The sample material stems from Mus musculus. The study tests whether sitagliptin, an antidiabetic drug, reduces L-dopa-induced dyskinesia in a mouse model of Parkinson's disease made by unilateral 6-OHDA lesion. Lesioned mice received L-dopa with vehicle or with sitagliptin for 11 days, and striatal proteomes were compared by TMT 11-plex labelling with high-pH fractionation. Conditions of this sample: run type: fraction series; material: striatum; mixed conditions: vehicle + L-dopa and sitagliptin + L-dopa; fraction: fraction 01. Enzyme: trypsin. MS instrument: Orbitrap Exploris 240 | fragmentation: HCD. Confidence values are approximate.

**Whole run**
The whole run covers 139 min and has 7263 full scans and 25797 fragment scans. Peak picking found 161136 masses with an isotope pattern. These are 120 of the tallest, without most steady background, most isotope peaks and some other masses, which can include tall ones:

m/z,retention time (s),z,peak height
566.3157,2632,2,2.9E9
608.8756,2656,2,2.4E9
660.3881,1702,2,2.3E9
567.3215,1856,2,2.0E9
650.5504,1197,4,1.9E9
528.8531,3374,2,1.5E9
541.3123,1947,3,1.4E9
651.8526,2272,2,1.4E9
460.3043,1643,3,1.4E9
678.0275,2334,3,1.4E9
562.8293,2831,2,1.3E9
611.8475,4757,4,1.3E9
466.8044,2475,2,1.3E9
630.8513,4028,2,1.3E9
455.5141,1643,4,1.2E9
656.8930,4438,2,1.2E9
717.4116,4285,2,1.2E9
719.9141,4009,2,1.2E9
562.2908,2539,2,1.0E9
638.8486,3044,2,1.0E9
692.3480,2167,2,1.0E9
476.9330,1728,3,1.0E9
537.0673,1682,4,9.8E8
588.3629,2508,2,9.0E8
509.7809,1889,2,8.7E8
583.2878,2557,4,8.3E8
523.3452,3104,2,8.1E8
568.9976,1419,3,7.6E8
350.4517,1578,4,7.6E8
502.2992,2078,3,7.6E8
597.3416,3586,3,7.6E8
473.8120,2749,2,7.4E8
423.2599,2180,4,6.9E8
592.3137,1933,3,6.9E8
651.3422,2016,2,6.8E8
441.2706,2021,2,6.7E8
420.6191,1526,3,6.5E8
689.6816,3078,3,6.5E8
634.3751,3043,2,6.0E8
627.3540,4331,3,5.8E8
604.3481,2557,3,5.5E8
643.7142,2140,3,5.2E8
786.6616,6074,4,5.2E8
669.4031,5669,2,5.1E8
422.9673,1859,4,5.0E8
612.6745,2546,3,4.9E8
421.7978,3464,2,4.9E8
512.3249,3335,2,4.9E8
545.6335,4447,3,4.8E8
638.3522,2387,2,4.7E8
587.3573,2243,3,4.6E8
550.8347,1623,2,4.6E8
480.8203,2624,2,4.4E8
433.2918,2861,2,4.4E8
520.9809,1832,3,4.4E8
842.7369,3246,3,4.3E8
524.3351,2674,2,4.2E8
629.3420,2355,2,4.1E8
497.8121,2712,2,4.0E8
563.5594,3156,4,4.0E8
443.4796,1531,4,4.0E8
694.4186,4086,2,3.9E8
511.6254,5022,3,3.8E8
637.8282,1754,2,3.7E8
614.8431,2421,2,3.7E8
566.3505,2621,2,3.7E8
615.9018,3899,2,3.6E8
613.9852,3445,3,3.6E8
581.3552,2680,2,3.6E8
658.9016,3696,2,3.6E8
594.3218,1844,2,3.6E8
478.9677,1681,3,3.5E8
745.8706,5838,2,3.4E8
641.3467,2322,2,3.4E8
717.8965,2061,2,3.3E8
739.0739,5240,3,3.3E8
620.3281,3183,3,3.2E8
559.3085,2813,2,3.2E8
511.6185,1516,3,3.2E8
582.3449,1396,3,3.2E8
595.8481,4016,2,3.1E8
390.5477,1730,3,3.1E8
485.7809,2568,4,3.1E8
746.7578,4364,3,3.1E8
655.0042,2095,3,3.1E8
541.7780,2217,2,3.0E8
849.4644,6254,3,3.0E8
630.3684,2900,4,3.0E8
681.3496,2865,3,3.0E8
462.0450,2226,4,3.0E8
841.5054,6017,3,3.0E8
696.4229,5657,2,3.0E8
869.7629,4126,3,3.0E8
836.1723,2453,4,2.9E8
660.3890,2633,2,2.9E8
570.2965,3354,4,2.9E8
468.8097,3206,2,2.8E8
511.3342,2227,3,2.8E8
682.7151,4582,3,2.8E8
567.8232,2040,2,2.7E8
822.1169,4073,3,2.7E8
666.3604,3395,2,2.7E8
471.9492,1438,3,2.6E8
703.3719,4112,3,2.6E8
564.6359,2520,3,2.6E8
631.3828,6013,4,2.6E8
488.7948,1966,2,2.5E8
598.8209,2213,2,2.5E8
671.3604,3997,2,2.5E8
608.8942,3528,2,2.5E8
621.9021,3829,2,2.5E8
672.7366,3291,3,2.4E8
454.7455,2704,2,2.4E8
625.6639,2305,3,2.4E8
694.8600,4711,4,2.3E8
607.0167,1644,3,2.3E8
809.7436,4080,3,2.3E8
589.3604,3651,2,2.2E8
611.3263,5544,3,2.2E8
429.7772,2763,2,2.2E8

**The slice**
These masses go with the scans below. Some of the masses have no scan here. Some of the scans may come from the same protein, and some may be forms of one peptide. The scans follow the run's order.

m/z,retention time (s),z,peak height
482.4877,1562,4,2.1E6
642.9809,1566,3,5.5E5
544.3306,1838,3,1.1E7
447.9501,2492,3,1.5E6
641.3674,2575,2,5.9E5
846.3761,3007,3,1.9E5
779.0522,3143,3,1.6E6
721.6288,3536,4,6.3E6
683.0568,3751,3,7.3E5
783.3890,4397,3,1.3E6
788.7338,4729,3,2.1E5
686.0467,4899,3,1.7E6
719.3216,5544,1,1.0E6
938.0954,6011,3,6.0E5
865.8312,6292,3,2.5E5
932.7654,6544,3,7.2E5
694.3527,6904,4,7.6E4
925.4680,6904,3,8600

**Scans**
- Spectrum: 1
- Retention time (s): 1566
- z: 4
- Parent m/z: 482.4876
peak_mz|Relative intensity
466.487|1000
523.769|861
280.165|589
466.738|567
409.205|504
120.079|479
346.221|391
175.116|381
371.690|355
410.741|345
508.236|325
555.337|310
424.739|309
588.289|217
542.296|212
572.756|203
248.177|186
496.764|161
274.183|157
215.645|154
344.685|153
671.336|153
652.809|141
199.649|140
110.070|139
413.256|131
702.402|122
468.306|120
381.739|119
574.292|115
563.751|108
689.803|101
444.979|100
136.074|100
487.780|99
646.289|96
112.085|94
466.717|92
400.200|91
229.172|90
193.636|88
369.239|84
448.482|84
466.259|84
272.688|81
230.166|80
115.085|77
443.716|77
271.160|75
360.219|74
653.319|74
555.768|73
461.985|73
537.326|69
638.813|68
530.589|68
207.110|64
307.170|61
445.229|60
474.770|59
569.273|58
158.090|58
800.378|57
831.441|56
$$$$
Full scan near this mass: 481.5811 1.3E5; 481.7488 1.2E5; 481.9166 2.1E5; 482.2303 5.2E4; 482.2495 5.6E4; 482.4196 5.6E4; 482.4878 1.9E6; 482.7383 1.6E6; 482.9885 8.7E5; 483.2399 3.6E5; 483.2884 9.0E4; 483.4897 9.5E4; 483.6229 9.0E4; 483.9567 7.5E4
Rank 1: [+229.1629]-RVSFEM[+15.9949]DEEERVR [0.99]
Annotation: R-NH3 immonium = 112.09, F immonium = 120.08, y1-NH3+ = 158.09, y1+ = 175.12, b1++ = 193.64, y3++ = 215.65, cleaved tag = 230.17, y4-H2O++ = 271.16, y2+ = 274.18, y4++ = 280.17, y5++ = 344.69, b4++ = 360.22, y6-H2O++ = 400.20, y6++ = 409.21, y3-NH3+ = 413.26, b5++ = 424.74, prec-CH4SO++++ = 466.49, y7++ = 466.72, prec-CH4SO++++ M+1 = 466.74, b2-NH3+ = 468.31, y4-NH3+ = 542.30, b3-NH3+ = 555.34, b7++ = 555.77, y5-NH3+ = 671.34, b4-NH3+ = 702.40, y6-NH3+ = 800.38, b5-NH3+ = 831.44

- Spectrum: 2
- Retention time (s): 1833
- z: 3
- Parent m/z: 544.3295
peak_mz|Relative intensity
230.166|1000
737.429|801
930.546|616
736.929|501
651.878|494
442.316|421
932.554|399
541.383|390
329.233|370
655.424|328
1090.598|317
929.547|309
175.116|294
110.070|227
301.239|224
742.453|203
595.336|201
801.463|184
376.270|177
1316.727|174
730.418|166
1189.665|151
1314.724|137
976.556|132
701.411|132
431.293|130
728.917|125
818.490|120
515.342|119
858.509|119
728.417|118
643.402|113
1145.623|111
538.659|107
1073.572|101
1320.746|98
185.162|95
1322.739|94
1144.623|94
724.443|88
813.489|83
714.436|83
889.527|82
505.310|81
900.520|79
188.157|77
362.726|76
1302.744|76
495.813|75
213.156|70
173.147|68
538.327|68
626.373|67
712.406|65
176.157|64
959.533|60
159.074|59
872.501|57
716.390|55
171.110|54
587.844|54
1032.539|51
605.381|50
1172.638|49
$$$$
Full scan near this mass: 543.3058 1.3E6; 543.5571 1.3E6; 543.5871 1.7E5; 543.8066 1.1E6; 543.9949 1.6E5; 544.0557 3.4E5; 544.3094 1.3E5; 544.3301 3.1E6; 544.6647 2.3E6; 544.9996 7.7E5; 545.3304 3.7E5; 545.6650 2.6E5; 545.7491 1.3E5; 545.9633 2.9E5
Rank 1: [+229.1629]-VLVNSASAQK[+229.1629]R [0.99]
Annotation: int. SA = 159.07, y1+ = 175.12, int. LV-CO = 185.16, int. LV = 213.16, cleaved tag = 230.17, a1+ = 301.24, b1+ = 329.23, b2+ = 442.32, y2-NH3+ = 515.34, prec-H2O+++ = 538.33, prec-NH3+++ = 538.66, b3+ = 541.38, y9++ = 595.34, y3-NH3+ = 643.40, y10++ = 651.88, b4+ = 655.42, y4-NH3+ = 714.44, b5-H2O+ = 724.44, b5+ = 742.45, y5-NH3+ = 801.46, b6+ = 813.49, y5+ = 818.49, y6-NH3+ = 872.50, y6+ = 889.53, b7+ = 900.52, y7-NH3+ = 959.53, y7+ = 976.56, y8-NH3+ = 1073.57, y8+ = 1090.60, y9-NH3+ = 1172.64, y9+ = 1189.67, y10+ = 1302.74

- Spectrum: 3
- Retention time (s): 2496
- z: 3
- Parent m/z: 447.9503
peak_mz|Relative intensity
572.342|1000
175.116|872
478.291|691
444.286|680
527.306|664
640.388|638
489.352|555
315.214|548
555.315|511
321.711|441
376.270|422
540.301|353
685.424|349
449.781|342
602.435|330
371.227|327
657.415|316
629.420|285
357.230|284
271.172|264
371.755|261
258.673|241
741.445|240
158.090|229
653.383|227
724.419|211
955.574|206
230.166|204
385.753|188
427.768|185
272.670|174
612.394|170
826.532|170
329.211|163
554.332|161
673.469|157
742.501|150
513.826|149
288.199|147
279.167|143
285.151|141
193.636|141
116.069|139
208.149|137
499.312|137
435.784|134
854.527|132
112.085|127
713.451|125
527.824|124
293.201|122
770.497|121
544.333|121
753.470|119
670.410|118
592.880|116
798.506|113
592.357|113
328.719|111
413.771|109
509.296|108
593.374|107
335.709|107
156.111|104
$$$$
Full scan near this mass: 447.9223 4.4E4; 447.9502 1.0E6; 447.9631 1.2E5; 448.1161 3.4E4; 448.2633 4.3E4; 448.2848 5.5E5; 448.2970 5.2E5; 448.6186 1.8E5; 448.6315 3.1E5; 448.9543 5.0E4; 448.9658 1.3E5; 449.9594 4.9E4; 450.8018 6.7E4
Rank 1: [+229.1629]-RGTLIQGVLR [0.99]
Annotation: R-NH3 immonium = 112.09, y1-NH3+ = 158.09, y1+ = 175.12, b1++ = 193.64, cleaved tag = 230.17, y2-NH3+ = 271.17, b3++ = 272.67, int. QGV = 285.15, y2+ = 288.20, b4++ = 329.21, b5++ = 385.75, y4+ = 444.29, b6++ = 449.78, b7++ = 478.29, b3-NH3+ = 527.31, b8++ = 527.82, b3+ = 544.33, y5-NH3+ = 555.32, y5+ = 572.34, a4+ = 629.42, b4-NH3+ = 640.39, b4+ = 657.42, y6+ = 685.42, a5+ = 742.50, b5-NH3+ = 753.47, b5+ = 770.50, y7+ = 798.51, b7+ = 955.57
Likely interfering peptide: [+229.1629]-RGNLALLK[+229.1629]/3 at m/z 448.30, with y1+ = 376.27, y2+ = 489.35, y3+ = 602.44, b4+ = 670.41, y4+ = 673.47, b5+ = 741.45, b6+ = 854.53

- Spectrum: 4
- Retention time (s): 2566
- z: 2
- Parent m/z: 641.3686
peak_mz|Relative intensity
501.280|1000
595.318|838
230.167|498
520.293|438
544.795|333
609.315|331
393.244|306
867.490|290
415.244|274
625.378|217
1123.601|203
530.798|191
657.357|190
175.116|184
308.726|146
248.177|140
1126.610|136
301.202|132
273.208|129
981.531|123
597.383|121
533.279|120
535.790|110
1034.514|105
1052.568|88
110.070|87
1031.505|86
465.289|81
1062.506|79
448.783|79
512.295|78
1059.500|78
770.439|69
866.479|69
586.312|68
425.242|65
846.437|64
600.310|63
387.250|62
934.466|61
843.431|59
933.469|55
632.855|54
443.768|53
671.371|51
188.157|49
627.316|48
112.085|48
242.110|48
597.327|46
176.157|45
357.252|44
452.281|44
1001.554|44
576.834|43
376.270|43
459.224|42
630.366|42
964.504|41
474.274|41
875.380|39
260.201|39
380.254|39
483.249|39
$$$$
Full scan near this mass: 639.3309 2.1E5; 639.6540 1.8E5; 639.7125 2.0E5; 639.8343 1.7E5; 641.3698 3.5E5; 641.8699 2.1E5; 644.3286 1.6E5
Rank 1: [+229.1629]-ANPLPGSLQR [0.99]
Annotation: R-NH3 immonium = 112.09, y1+ = 175.12, cleaved tag = 230.17, int. PGS = 242.11, a1+ = 273.21, b1+ = 301.20, a2+ = 387.25, b2+ = 415.24, y8-H2O++ = 425.24, int. PGSLQ = 483.25, b3+ = 512.30, a4+ = 597.38, b4+ = 625.38, prec-NH3++ = 632.86, y6+ = 657.36, y7+ = 770.44, b7+ = 866.48, y8+ = 867.49, y9-NH3+ = 964.50, y9+ = 981.53

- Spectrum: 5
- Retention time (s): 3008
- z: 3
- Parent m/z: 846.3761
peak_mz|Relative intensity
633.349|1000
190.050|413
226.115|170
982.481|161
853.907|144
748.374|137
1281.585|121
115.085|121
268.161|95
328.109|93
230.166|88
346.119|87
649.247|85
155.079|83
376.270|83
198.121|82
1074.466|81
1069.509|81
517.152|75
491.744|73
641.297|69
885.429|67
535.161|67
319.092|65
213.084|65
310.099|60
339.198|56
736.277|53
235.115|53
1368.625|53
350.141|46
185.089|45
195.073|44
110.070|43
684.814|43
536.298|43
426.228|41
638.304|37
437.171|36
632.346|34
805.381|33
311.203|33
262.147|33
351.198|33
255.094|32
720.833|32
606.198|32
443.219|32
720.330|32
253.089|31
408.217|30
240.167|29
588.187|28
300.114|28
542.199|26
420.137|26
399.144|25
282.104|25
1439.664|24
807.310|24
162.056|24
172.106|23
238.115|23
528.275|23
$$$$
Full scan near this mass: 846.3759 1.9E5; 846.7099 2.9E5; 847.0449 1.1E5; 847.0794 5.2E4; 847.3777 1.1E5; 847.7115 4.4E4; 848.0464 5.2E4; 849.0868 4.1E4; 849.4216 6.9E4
Rank 1: [+42.0106]-M[+15.9949]ETDAPQPGLASPDSPHDPC[+57.0215]K[+229.1629] [0.99]
Annotation: H immonium = 110.07, int. PG = 155.08, a1+ = 162.06, int. SP = 185.09, b1+ = 190.05, int. PQ-CO = 198.12, int. PD = 213.08, int. PQ = 226.12, cleaved tag = 230.17, int. PH = 235.12, int. HD = 253.09, b2-CH4SO+ = 255.09, int. PGL = 268.16, int. SPD-H2O = 282.10, int. SPD = 300.11, b2+ = 319.09, int. ETD-H2O = 328.11, int. PGLA = 339.20, int. ETD = 346.12, int. PHD = 350.14, y1+ = 376.27, b3+ = 420.14, int. PGLAS = 426.23, int. DSPH = 437.17, y5++ = 443.22, y6++ = 491.74, b4-H2O+ = 517.15, b4+ = 535.16, y2+ = 536.30, b5-CH4SO+ = 542.20, b5-H2O+ = 588.19, b5+ = 606.20, y3+ = 633.35, y9++ = 641.30, int. PDSPHD = 649.25, y10++ = 684.81, y11++ = 720.33, y11++ M+1 = 720.83, y4+ = 748.37, y13++ = 805.38, y14++ = 853.91, y5+ = 885.43, y6+ = 982.48, y7+ = 1069.51, y9+ = 1281.59, y10+ = 1368.63, y11+ = 1439.66

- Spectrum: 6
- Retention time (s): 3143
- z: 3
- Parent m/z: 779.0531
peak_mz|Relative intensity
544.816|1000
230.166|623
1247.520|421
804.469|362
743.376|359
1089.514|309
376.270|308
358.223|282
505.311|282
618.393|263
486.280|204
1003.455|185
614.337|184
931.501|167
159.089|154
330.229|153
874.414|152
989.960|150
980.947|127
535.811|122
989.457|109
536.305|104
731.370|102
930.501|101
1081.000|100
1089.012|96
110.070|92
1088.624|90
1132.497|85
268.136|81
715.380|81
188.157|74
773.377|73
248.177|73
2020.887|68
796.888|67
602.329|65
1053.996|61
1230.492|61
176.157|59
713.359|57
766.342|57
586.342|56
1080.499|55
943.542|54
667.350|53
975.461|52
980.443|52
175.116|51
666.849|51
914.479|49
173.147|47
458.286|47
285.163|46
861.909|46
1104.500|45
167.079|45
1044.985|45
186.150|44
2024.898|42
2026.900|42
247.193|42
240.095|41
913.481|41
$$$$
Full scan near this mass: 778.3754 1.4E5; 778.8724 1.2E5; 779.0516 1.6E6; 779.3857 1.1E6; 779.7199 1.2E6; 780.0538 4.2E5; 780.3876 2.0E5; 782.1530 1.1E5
Rank 1: [+229.1629]-QQQEMEEDQRWLEK[+229.1629] [0.99]
Annotation: W immonium = 159.09, cleaved tag = 230.17, int. QR = 285.16, a1+ = 330.23, b1+ = 358.22, y1+ = 376.27, a2+ = 458.29, b2+ = 486.28, y2+ = 505.31, y6-H2O++ = 535.81, y6-NH3++ = 536.31, y6++ = 544.82, a3+ = 586.34, y7++ = 602.33, b3+ = 614.34, y3+ = 618.39, y8++ = 666.85, y8++ M+1 = 667.35, a4+ = 715.38, y9++ = 731.37, b4+ = 743.38, b10++ = 766.34, prec-NH3+++ = 773.38, y10++ = 796.89, y4+ = 804.47, b5+ = 874.41, y5-NH3+ = 943.54, a6+ = 975.46, b13++ = 980.44, y13-NH3++ = 980.95, y13++ = 989.46, y13++ M+1 = 989.96, b6+ = 1003.46, y6+ = 1088.62, a7+ = 1104.50, b7+ = 1132.50, b8-NH3+ = 1230.49, b8+ = 1247.52

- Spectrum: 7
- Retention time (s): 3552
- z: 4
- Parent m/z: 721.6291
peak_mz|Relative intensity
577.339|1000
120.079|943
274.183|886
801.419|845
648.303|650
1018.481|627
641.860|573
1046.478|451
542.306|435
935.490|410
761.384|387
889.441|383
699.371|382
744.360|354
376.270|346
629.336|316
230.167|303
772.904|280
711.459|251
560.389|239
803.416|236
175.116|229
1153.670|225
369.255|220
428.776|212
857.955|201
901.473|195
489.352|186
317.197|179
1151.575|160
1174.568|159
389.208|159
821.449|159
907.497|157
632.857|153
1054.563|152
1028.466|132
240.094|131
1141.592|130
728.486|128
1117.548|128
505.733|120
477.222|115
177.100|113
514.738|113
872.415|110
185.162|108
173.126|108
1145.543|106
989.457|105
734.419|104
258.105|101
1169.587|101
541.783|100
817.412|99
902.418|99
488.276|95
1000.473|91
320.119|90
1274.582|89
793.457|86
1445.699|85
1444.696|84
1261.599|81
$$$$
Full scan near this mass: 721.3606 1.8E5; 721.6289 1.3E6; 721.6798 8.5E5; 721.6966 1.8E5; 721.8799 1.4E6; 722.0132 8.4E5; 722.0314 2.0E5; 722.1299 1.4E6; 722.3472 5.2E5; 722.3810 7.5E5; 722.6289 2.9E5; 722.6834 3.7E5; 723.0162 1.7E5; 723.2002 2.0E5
Rank 1: VLRPPGGGSNFSLGFDEPAEQPVRK[+229.1629] [0.99]
Annotation: F immonium = 120.08, a2+ = 185.16, cleaved tag = 230.17, int. EQ-H2O = 240.09, int. EQ = 258.11, int. GFD = 320.12, b3+ = 369.26, y1+ = 376.27, y5++ = 428.78, b11++ = 541.78, y8++ = 577.34, y9-H2O++ = 632.86, y9++ = 641.86, y10++ = 699.37, y4-NH3+ = 711.46, y4+ = 728.49, b8+ = 734.42, y11++ = 772.90, a9+ = 793.46, y12++ = 801.42, b9+ = 821.45, y13++ = 857.96, y14++ = 901.47, a10+ = 907.50, b10+ = 935.49, a12+ = 1141.59, b12-H2O+ = 1151.58, y8+ = 1153.67, b12+ = 1169.59

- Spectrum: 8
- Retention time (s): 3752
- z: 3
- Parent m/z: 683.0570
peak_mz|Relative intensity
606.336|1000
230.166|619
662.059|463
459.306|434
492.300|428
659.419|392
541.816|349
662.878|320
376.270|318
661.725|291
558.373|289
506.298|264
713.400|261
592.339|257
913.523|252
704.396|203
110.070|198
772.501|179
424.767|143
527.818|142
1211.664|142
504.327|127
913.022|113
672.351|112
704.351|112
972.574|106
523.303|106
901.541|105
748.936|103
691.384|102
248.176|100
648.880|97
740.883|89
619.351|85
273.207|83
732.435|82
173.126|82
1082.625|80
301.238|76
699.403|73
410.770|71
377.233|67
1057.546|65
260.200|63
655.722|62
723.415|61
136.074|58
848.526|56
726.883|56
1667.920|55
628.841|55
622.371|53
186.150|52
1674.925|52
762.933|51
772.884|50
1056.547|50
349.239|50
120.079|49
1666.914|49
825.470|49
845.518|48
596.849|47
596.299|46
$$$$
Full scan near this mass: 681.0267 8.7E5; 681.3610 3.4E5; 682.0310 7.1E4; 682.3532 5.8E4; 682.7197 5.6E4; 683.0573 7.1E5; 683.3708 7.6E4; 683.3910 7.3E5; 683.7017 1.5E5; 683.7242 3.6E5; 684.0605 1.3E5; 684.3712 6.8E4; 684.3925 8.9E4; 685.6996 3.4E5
Rank 1: [+229.1629]-FK[+229.1629]NYAELTVM[+15.9949]K[+229.1629] [0.99]
Annotation: F immonium = 120.08, Y immonium = 136.07, cleaved tag = 230.17, a1+ = 349.24, y1+ = 376.27, b1+ = 377.23, b3++ = 424.77, y2-CH4SO+ = 459.31, b4++ = 506.30, y2+ = 523.30, b5++ = 541.82, y3-CH4SO+ = 558.37, b6++ = 606.34, y3+ = 622.37, y4-CH4SO+ = 659.42, prec-CH4SO+++ = 661.73, prec-CH4SO+++ M+1 = 662.06, b7++ = 662.88, b8-H2O++ = 704.40, b8++ = 713.40, y4+ = 723.42, b9++ = 762.93, y5-CH4SO+ = 772.50, b3+ = 848.53, y6-CH4SO+ = 901.54, y7-CH4SO+ = 972.57, b5+ = 1082.63, b6+ = 1211.66

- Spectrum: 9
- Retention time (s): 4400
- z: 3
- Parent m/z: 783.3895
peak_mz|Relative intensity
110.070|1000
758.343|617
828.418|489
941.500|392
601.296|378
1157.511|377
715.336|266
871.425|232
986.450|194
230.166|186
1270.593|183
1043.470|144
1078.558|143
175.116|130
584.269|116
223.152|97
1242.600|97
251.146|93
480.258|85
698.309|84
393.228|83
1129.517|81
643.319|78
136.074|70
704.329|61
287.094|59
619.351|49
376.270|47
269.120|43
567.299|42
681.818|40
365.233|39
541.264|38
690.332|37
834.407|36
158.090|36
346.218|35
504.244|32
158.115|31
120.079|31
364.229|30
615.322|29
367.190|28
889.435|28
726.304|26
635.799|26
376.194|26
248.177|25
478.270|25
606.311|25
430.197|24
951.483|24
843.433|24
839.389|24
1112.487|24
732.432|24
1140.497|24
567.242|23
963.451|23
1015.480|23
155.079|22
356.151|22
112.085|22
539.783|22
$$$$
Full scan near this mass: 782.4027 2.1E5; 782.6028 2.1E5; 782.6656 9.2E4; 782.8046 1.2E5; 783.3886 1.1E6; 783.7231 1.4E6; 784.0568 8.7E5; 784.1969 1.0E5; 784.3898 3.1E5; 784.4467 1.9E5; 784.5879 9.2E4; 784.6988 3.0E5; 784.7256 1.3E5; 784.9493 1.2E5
Rank 1: [+229.1629]-YSYDLN[+0.9840]GNLHLLNPGNSAR [0.99]
Annotation: H immonium = 110.07, R-NH3 immonium = 112.09, Y immonium = 136.07, int. PG = 155.08, y1-NH3+ = 158.09, y1+ = 175.12, int. LH-CO = 223.15, cleaved tag = 230.17, int. LH = 251.15, int. NPG = 269.12, int. N[+0.9840]GN = 287.09, int. PGNS = 356.15, int. LHL = 364.23, a1+ = 365.23, b1+ = 393.23, y4-NH3+ = 430.20, int. NLHL = 478.27, b2+ = 480.26, y5+ = 504.24, y10++ = 539.78, y6-NH3+ = 584.27, y6+ = 601.30, a3+ = 615.32, b3+ = 643.32, y7-NH3+ = 698.31, b10++ = 704.33, y7+ = 715.34, b4+ = 758.34, y8+ = 828.42, a5+ = 843.43, b5+ = 871.43, y9+ = 941.50, b6+ = 986.45, a7+ = 1015.48, b7+ = 1043.47, y10+ = 1078.56, a8+ = 1129.52, b8-NH3+ = 1140.50, b8+ = 1157.51, a9+ = 1242.60, b9+ = 1270.59

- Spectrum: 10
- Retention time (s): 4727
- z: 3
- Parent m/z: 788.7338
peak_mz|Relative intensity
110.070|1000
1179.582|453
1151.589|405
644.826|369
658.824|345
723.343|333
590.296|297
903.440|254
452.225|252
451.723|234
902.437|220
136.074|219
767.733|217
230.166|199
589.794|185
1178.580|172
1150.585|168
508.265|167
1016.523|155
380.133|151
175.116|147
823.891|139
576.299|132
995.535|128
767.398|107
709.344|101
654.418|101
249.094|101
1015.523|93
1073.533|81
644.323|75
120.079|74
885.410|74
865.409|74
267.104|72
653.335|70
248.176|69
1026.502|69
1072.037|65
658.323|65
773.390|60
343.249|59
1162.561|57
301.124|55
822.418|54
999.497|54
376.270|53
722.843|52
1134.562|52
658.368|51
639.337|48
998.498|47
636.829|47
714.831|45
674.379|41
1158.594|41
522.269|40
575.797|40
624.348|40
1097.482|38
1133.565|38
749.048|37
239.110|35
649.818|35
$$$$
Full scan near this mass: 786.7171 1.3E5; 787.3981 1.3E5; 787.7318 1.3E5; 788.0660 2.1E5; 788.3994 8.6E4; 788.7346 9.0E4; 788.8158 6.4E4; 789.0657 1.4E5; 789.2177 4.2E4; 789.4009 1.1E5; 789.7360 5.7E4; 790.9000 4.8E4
Rank 1: [+229.1629]-IWEDRNVYPEDM[+15.9949]IVALR [0.90]
Annotation: Y immonium = 136.07, y1+ = 175.12, cleaved tag = 230.17, b1+ = 343.25, b6++ = 522.27, b8-H2O++ = 644.32, b8-NH3++ = 644.83, b8++ = 653.34, y6-CH4SO+ = 654.42, b3+ = 658.37, y12-H2O++ = 709.34, prec-CH4SO+++ = 767.40, prec-CH4SO+++ M+1 = 767.73, b4+ = 773.39, b11++ = 823.89, y9-CH4SO+ = 995.54, b6-NH3+ = 1026.50, y10-CH4SO+ = 1158.59

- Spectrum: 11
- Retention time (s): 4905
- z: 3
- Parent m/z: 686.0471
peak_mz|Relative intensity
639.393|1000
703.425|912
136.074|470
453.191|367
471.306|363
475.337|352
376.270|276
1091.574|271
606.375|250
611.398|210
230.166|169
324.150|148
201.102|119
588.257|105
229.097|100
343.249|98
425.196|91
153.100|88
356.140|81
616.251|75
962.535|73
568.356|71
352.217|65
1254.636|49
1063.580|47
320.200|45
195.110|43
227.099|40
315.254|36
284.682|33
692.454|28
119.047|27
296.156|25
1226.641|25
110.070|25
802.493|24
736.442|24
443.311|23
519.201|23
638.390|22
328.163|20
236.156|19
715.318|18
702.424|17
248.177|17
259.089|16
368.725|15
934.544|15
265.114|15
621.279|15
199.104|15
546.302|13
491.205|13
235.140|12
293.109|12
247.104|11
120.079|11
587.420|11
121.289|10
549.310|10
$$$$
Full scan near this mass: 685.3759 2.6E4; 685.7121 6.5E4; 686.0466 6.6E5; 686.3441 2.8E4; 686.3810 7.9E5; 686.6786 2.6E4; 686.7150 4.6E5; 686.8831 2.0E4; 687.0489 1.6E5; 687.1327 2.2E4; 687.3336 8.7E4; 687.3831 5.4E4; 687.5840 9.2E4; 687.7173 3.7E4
Rank 1: [+229.1629]-IQPAPPEEYVPMVK[+229.1629] [0.99]
Annotation: Y immonium = 136.07, int. PP = 195.11, int. PE-CO = 199.10, int. PM-CO = 201.10, int. PE = 227.10, int. PM = 229.10, cleaved tag = 230.17, int. EE = 259.09, int. EY-CO = 265.11, int. EY = 293.11, a1+ = 315.25, int. PPE = 324.15, int. VPM = 328.16, b1+ = 343.25, y4++ = 352.22, int. PEE = 356.14, y1+ = 376.27, a2+ = 443.31, int. PPEE = 453.19, b2+ = 471.31, y2+ = 475.34, int. PEEY = 519.20, b3+ = 568.36, y3+ = 606.38, a4+ = 611.40, int. PPEEY = 616.25, int. PAPPEE = 621.28, b4+ = 639.39, y4+ = 703.43, int. PPEEYV = 715.32, b5+ = 736.44, y5+ = 802.49, a7+ = 934.54, b7+ = 962.54, a8+ = 1063.58, b8+ = 1091.57, a9+ = 1226.64, b9+ = 1254.64

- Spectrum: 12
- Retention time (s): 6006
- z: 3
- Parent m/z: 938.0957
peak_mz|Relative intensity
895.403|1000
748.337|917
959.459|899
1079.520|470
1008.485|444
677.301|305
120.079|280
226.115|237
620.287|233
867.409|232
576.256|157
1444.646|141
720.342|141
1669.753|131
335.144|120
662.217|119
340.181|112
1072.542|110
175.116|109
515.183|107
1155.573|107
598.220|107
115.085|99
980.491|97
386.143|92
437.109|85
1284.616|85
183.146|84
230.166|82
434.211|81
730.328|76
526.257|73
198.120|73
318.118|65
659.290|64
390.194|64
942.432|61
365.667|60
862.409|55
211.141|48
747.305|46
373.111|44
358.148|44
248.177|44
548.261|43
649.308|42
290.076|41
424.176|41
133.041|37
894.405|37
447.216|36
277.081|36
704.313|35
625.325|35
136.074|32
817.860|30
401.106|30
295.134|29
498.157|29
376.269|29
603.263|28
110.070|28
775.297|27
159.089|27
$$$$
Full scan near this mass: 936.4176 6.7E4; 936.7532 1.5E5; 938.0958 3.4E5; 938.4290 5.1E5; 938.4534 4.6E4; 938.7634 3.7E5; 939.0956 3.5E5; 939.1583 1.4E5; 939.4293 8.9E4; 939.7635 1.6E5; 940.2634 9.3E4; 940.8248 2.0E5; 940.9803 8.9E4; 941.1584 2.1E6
Rank 1: [+229.1629]-C[+57.0215]GETAFIAPQC[+57.0215]EM[+15.9949]IPIEWVC[+57.0215]R [0.99]
Annotation: F immonium = 120.08, C(cam) immonium = 133.04, W immonium = 159.09, y1+ = 175.12, int. IP-CO = 183.15, int. PQ-CO = 198.12, int. IP = 211.14, int. PQ = 226.12, cleaved tag = 230.17, int. EM[+15.9949] = 277.08, int. C[+57.0215]E = 290.08, y2-NH3+ = 318.12, y2+ = 335.14, int. PIE = 340.18, int. PQC[+57.0215] = 386.14, b1+ = 390.19, y3+ = 434.21, int. C[+57.0215]EM[+15.9949] = 437.11, b2+ = 447.22, int. PQC[+57.0215]E = 515.18, int. PIEW = 526.26, a3+ = 548.26, b3+ = 576.26, y4-NH3+ = 603.26, y4+ = 620.29, int. PIEWV = 625.33, a4+ = 649.31, b4-H2O+ = 659.29, int. PQC[+57.0215]EM[+15.9949] = 662.22, b4+ = 677.30, a5+ = 720.34, b5-H2O+ = 730.33, b5+ = 748.34, int. PQC[+57.0215]EM[+15.9949]I = 775.30, y6+ = 862.41, a6+ = 867.41, b6+ = 895.40, y7-NH3+ = 942.43, y7+ = 959.46, a7+ = 980.49, b7+ = 1008.49, y8+ = 1072.54, b8+ = 1079.52, y9-CH4SO+ = 1155.57, y10-CH4SO+ = 1284.62, y11-CH4SO+ = 1444.65, y13-CH4SO+ = 1669.75

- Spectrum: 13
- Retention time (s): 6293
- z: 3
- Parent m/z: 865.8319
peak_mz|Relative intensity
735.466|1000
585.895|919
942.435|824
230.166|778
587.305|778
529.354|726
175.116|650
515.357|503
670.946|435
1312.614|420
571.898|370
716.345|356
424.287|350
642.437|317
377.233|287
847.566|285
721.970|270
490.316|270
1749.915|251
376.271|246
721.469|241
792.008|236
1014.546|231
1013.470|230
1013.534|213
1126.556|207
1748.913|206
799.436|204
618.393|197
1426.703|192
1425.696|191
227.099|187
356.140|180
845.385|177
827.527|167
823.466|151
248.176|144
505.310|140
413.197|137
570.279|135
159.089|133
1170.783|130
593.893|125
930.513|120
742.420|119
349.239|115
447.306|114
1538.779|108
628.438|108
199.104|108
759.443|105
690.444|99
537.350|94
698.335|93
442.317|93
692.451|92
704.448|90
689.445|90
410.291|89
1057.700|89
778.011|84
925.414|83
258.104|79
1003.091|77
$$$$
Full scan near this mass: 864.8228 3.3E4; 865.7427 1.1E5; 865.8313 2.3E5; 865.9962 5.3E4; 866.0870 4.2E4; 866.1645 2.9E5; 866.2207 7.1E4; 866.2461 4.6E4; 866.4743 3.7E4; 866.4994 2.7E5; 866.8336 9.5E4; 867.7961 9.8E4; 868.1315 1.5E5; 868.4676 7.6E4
Rank 1: [+229.1629]-FLK[+229.1629]PLLIGELAPEEPSLDR [0.99]
Annotation: y1+ = 175.12, int. PE-CO = 199.10, int. PE = 227.10, cleaved tag = 230.17, a1+ = 349.24, int. PEE = 356.14, b1+ = 377.23, int. PSLD = 413.20, b3++ = 424.29, b2+ = 490.32, b5++ = 529.35, y5-NH3+ = 570.28, b6++ = 585.90, y5+ = 587.31, b7++ = 642.44, b8++ = 670.95, y6-H2O+ = 698.34, y6+ = 716.35, b9++ = 735.47, b10++ = 792.01, b11++ = 827.53, y7+ = 845.39, b3+ = 847.57, y8-NH3+ = 925.41, y8+ = 942.44, y9+ = 1013.47, b5+ = 1057.70, y10+ = 1126.56, b6+ = 1170.78, y12+ = 1312.61, y13+ = 1425.70, y13+ M+1 = 1426.70, y14+ = 1538.78, y16+ = 1748.91, y16+ M+1 = 1749.92

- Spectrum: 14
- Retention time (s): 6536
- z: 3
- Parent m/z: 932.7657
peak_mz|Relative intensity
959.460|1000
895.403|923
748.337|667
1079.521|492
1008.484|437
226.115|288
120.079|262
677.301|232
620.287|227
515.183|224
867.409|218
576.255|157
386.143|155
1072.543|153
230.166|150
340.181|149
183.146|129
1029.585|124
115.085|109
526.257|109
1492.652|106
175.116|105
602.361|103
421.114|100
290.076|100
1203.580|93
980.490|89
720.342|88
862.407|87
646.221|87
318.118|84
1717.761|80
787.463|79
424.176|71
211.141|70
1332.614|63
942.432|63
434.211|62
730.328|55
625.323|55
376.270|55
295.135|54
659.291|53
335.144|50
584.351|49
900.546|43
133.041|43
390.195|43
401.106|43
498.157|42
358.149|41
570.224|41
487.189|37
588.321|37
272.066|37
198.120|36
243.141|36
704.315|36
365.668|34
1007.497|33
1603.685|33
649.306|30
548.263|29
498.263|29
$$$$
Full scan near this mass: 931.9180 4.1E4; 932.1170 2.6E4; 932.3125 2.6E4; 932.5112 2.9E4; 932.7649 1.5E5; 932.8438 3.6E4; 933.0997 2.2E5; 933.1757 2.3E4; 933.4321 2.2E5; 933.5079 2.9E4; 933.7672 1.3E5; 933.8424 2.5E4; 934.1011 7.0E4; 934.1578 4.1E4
Relative to scan 12, the neutral mass is about 15.99 Da lighter. Shared peaks include scan 12's b8+, y1+, y2+, y3+, y4+, y6+, y7+ and y8+.
Rank 1: [+229.1629]-C[+57.0215]GETAFIAPQC[+57.0215]EMIPIEWVC[+57.0215]R [0.99]
Annotation: F immonium = 120.08, C(cam) immonium = 133.04, y1+ = 175.12, int. IP-CO = 183.15, int. PQ-CO = 198.12, int. IP = 211.14, int. PQ = 226.12, cleaved tag = 230.17, int. C[+57.0215]E-H2O = 272.07, int. C[+57.0215]E = 290.08, y2-NH3+ = 318.12, y2+ = 335.14, int. PIE = 340.18, int. PQC[+57.0215] = 386.14, b1+ = 390.20, int. C[+57.0215]EM = 421.11, y3+ = 434.21, int. PQC[+57.0215]E = 515.18, int. PIEW = 526.26, a3+ = 548.26, b3+ = 576.26, y4+ = 620.29, int. PIEWV = 625.32, int. PQC[+57.0215]EM = 646.22, a4+ = 649.31, b4-H2O+ = 659.29, b4+ = 677.30, a5+ = 720.34, b5-H2O+ = 730.33, b5+ = 748.34, y6+ = 862.41, a6+ = 867.41, b6+ = 895.40, y7-NH3+ = 942.43, y7+ = 959.46, a7+ = 980.49, b7+ = 1008.48, y8+ = 1072.54, b8+ = 1079.52, y9+ = 1203.58, y10+ = 1332.61, y11+ = 1492.65, y12-NH3+ = 1603.69, y13+ = 1717.76

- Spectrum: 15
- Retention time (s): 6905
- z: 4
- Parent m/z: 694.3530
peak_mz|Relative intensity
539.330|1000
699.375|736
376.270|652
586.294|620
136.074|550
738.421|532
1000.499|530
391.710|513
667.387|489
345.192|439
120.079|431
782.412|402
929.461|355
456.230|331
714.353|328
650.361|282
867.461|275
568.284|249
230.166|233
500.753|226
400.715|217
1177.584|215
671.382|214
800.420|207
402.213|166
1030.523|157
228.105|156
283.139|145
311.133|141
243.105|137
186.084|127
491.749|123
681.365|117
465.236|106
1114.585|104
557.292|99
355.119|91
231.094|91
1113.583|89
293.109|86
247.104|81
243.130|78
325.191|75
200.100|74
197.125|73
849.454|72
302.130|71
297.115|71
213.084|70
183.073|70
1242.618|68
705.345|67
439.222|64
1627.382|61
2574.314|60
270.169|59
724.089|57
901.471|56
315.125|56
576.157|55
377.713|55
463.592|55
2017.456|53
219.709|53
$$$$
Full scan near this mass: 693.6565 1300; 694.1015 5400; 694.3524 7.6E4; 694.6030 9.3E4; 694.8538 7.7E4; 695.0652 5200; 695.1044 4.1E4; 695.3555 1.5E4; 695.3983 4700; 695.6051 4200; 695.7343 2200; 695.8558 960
Rank 1: [+229.1629]-N[+0.9840]GPSLTEALENAGIFYEAQYK[+229.1629] [0.99]
Annotation: F immonium = 120.08, Y immonium = 136.07, int. NA = 186.08, int. AQ = 200.10, int. TE-H2O = 213.08, cleaved tag = 230.17, int. TE = 231.09, int. NAG = 243.11, int. LE = 243.13, y2++ = 270.17, int. FY-CO = 283.14, int. YE = 293.11, int. ENA-H2O = 297.12, int. TEA = 302.13, int. FY = 311.13, int. ENA = 315.13, b1+ = 345.19, y1+ = 376.27, b2+ = 402.21, y2+ = 539.33, b4-H2O+ = 568.28, b4+ = 586.29, y3-NH3+ = 650.36, y3+ = 667.39, a5+ = 671.38, b5-H2O+ = 681.37, b5+ = 699.38, y4+ = 738.42, b6-H2O+ = 782.41, b6+ = 800.42, y5-H2O+ = 849.45, y5+ = 867.46, a7+ = 901.47, b7+ = 929.46, b8+ = 1000.50, y6+ = 1030.52, b9+ = 1113.58, b9+ M+1 = 1114.59, y7+ = 1177.58, b10+ = 1242.62

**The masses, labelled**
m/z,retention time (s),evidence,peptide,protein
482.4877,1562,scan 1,[+229.1629]-RVSFEM[+15.9949]DEEERVR,Chchd6
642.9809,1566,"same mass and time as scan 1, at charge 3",[+229.1629]-RVSFEM[+15.9949]DEEERVR,Chchd6
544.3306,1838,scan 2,[+229.1629]-VLVNSASAQK[+229.1629]R,Clasp2
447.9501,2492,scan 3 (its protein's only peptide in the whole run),[+229.1629]-RGTLIQGVLR,Dis3l2 (rests on one peptide)
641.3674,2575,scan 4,[+229.1629]-ANPLPGSLQR,Clasp2
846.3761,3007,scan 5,[+42.0106]-M[+15.9949]ETDAPQPGLASPDSPHDPC[+57.0215]K[+229.1629],Msi1
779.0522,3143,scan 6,[+229.1629]-QQQEMEEDQRWLEK[+229.1629],Ptk2
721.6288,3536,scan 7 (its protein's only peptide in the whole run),VLRPPGGGSNFSLGFDEPAEQPVRK[+229.1629],Jpt1 (rests on one peptide)
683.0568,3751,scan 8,[+229.1629]-FK[+229.1629]NYAELTVM[+15.9949]K[+229.1629],Clasp2
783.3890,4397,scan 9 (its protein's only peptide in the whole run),[+229.1629]-YSYDLN[+0.9840]GNLHLLNPGNSAR,Tenm2 (rests on one peptide)
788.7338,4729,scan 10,[+229.1629]-IWEDRNVYPEDM[+15.9949]IVALR,Rprd2
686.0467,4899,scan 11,[+229.1629]-IQPAPPEEYVPMVK[+229.1629],Ptk2
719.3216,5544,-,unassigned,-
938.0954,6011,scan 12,[+229.1629]-C[+57.0215]GETAFIAPQC[+57.0215]EM[+15.9949]IPIEWVC[+57.0215]R,Paics
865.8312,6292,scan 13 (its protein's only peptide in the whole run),[+229.1629]-FLK[+229.1629]PLLIGELAPEEPSLDR,Fads2 (rests on one peptide)
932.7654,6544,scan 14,[+229.1629]-C[+57.0215]GETAFIAPQC[+57.0215]EMIPIEWVC[+57.0215]R,Paics
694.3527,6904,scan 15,[+229.1629]-N[+0.9840]GPSLTEALENAGIFYEAQYK[+229.1629],Rprd2
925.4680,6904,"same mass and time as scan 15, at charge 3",[+229.1629]-N[+0.9840]GPSLTEALENAGIFYEAQYK[+229.1629],Rprd2

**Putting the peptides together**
- Scans 2, 4 and 8: 3 peptides of CLIP-associating protein 2 (Clasp2, Q8BRT1). These scans cover residues 364-373, 489-499 and 1129-1139 of its 1286 residues.
- Scans 6 and 11: 2 peptides of Focal adhesion kinase 1 (Ptk2, P34152). These scans cover residues 815-828 and 942-955 of its 1052 residues.
- Scans 10 and 15: 2 peptides of Regulation of nuclear pre-mRNA domain-containing protein 2 (Rprd2, Q6NXI6). These scans cover residues 126-142 and 281-301 of its 1469 residues.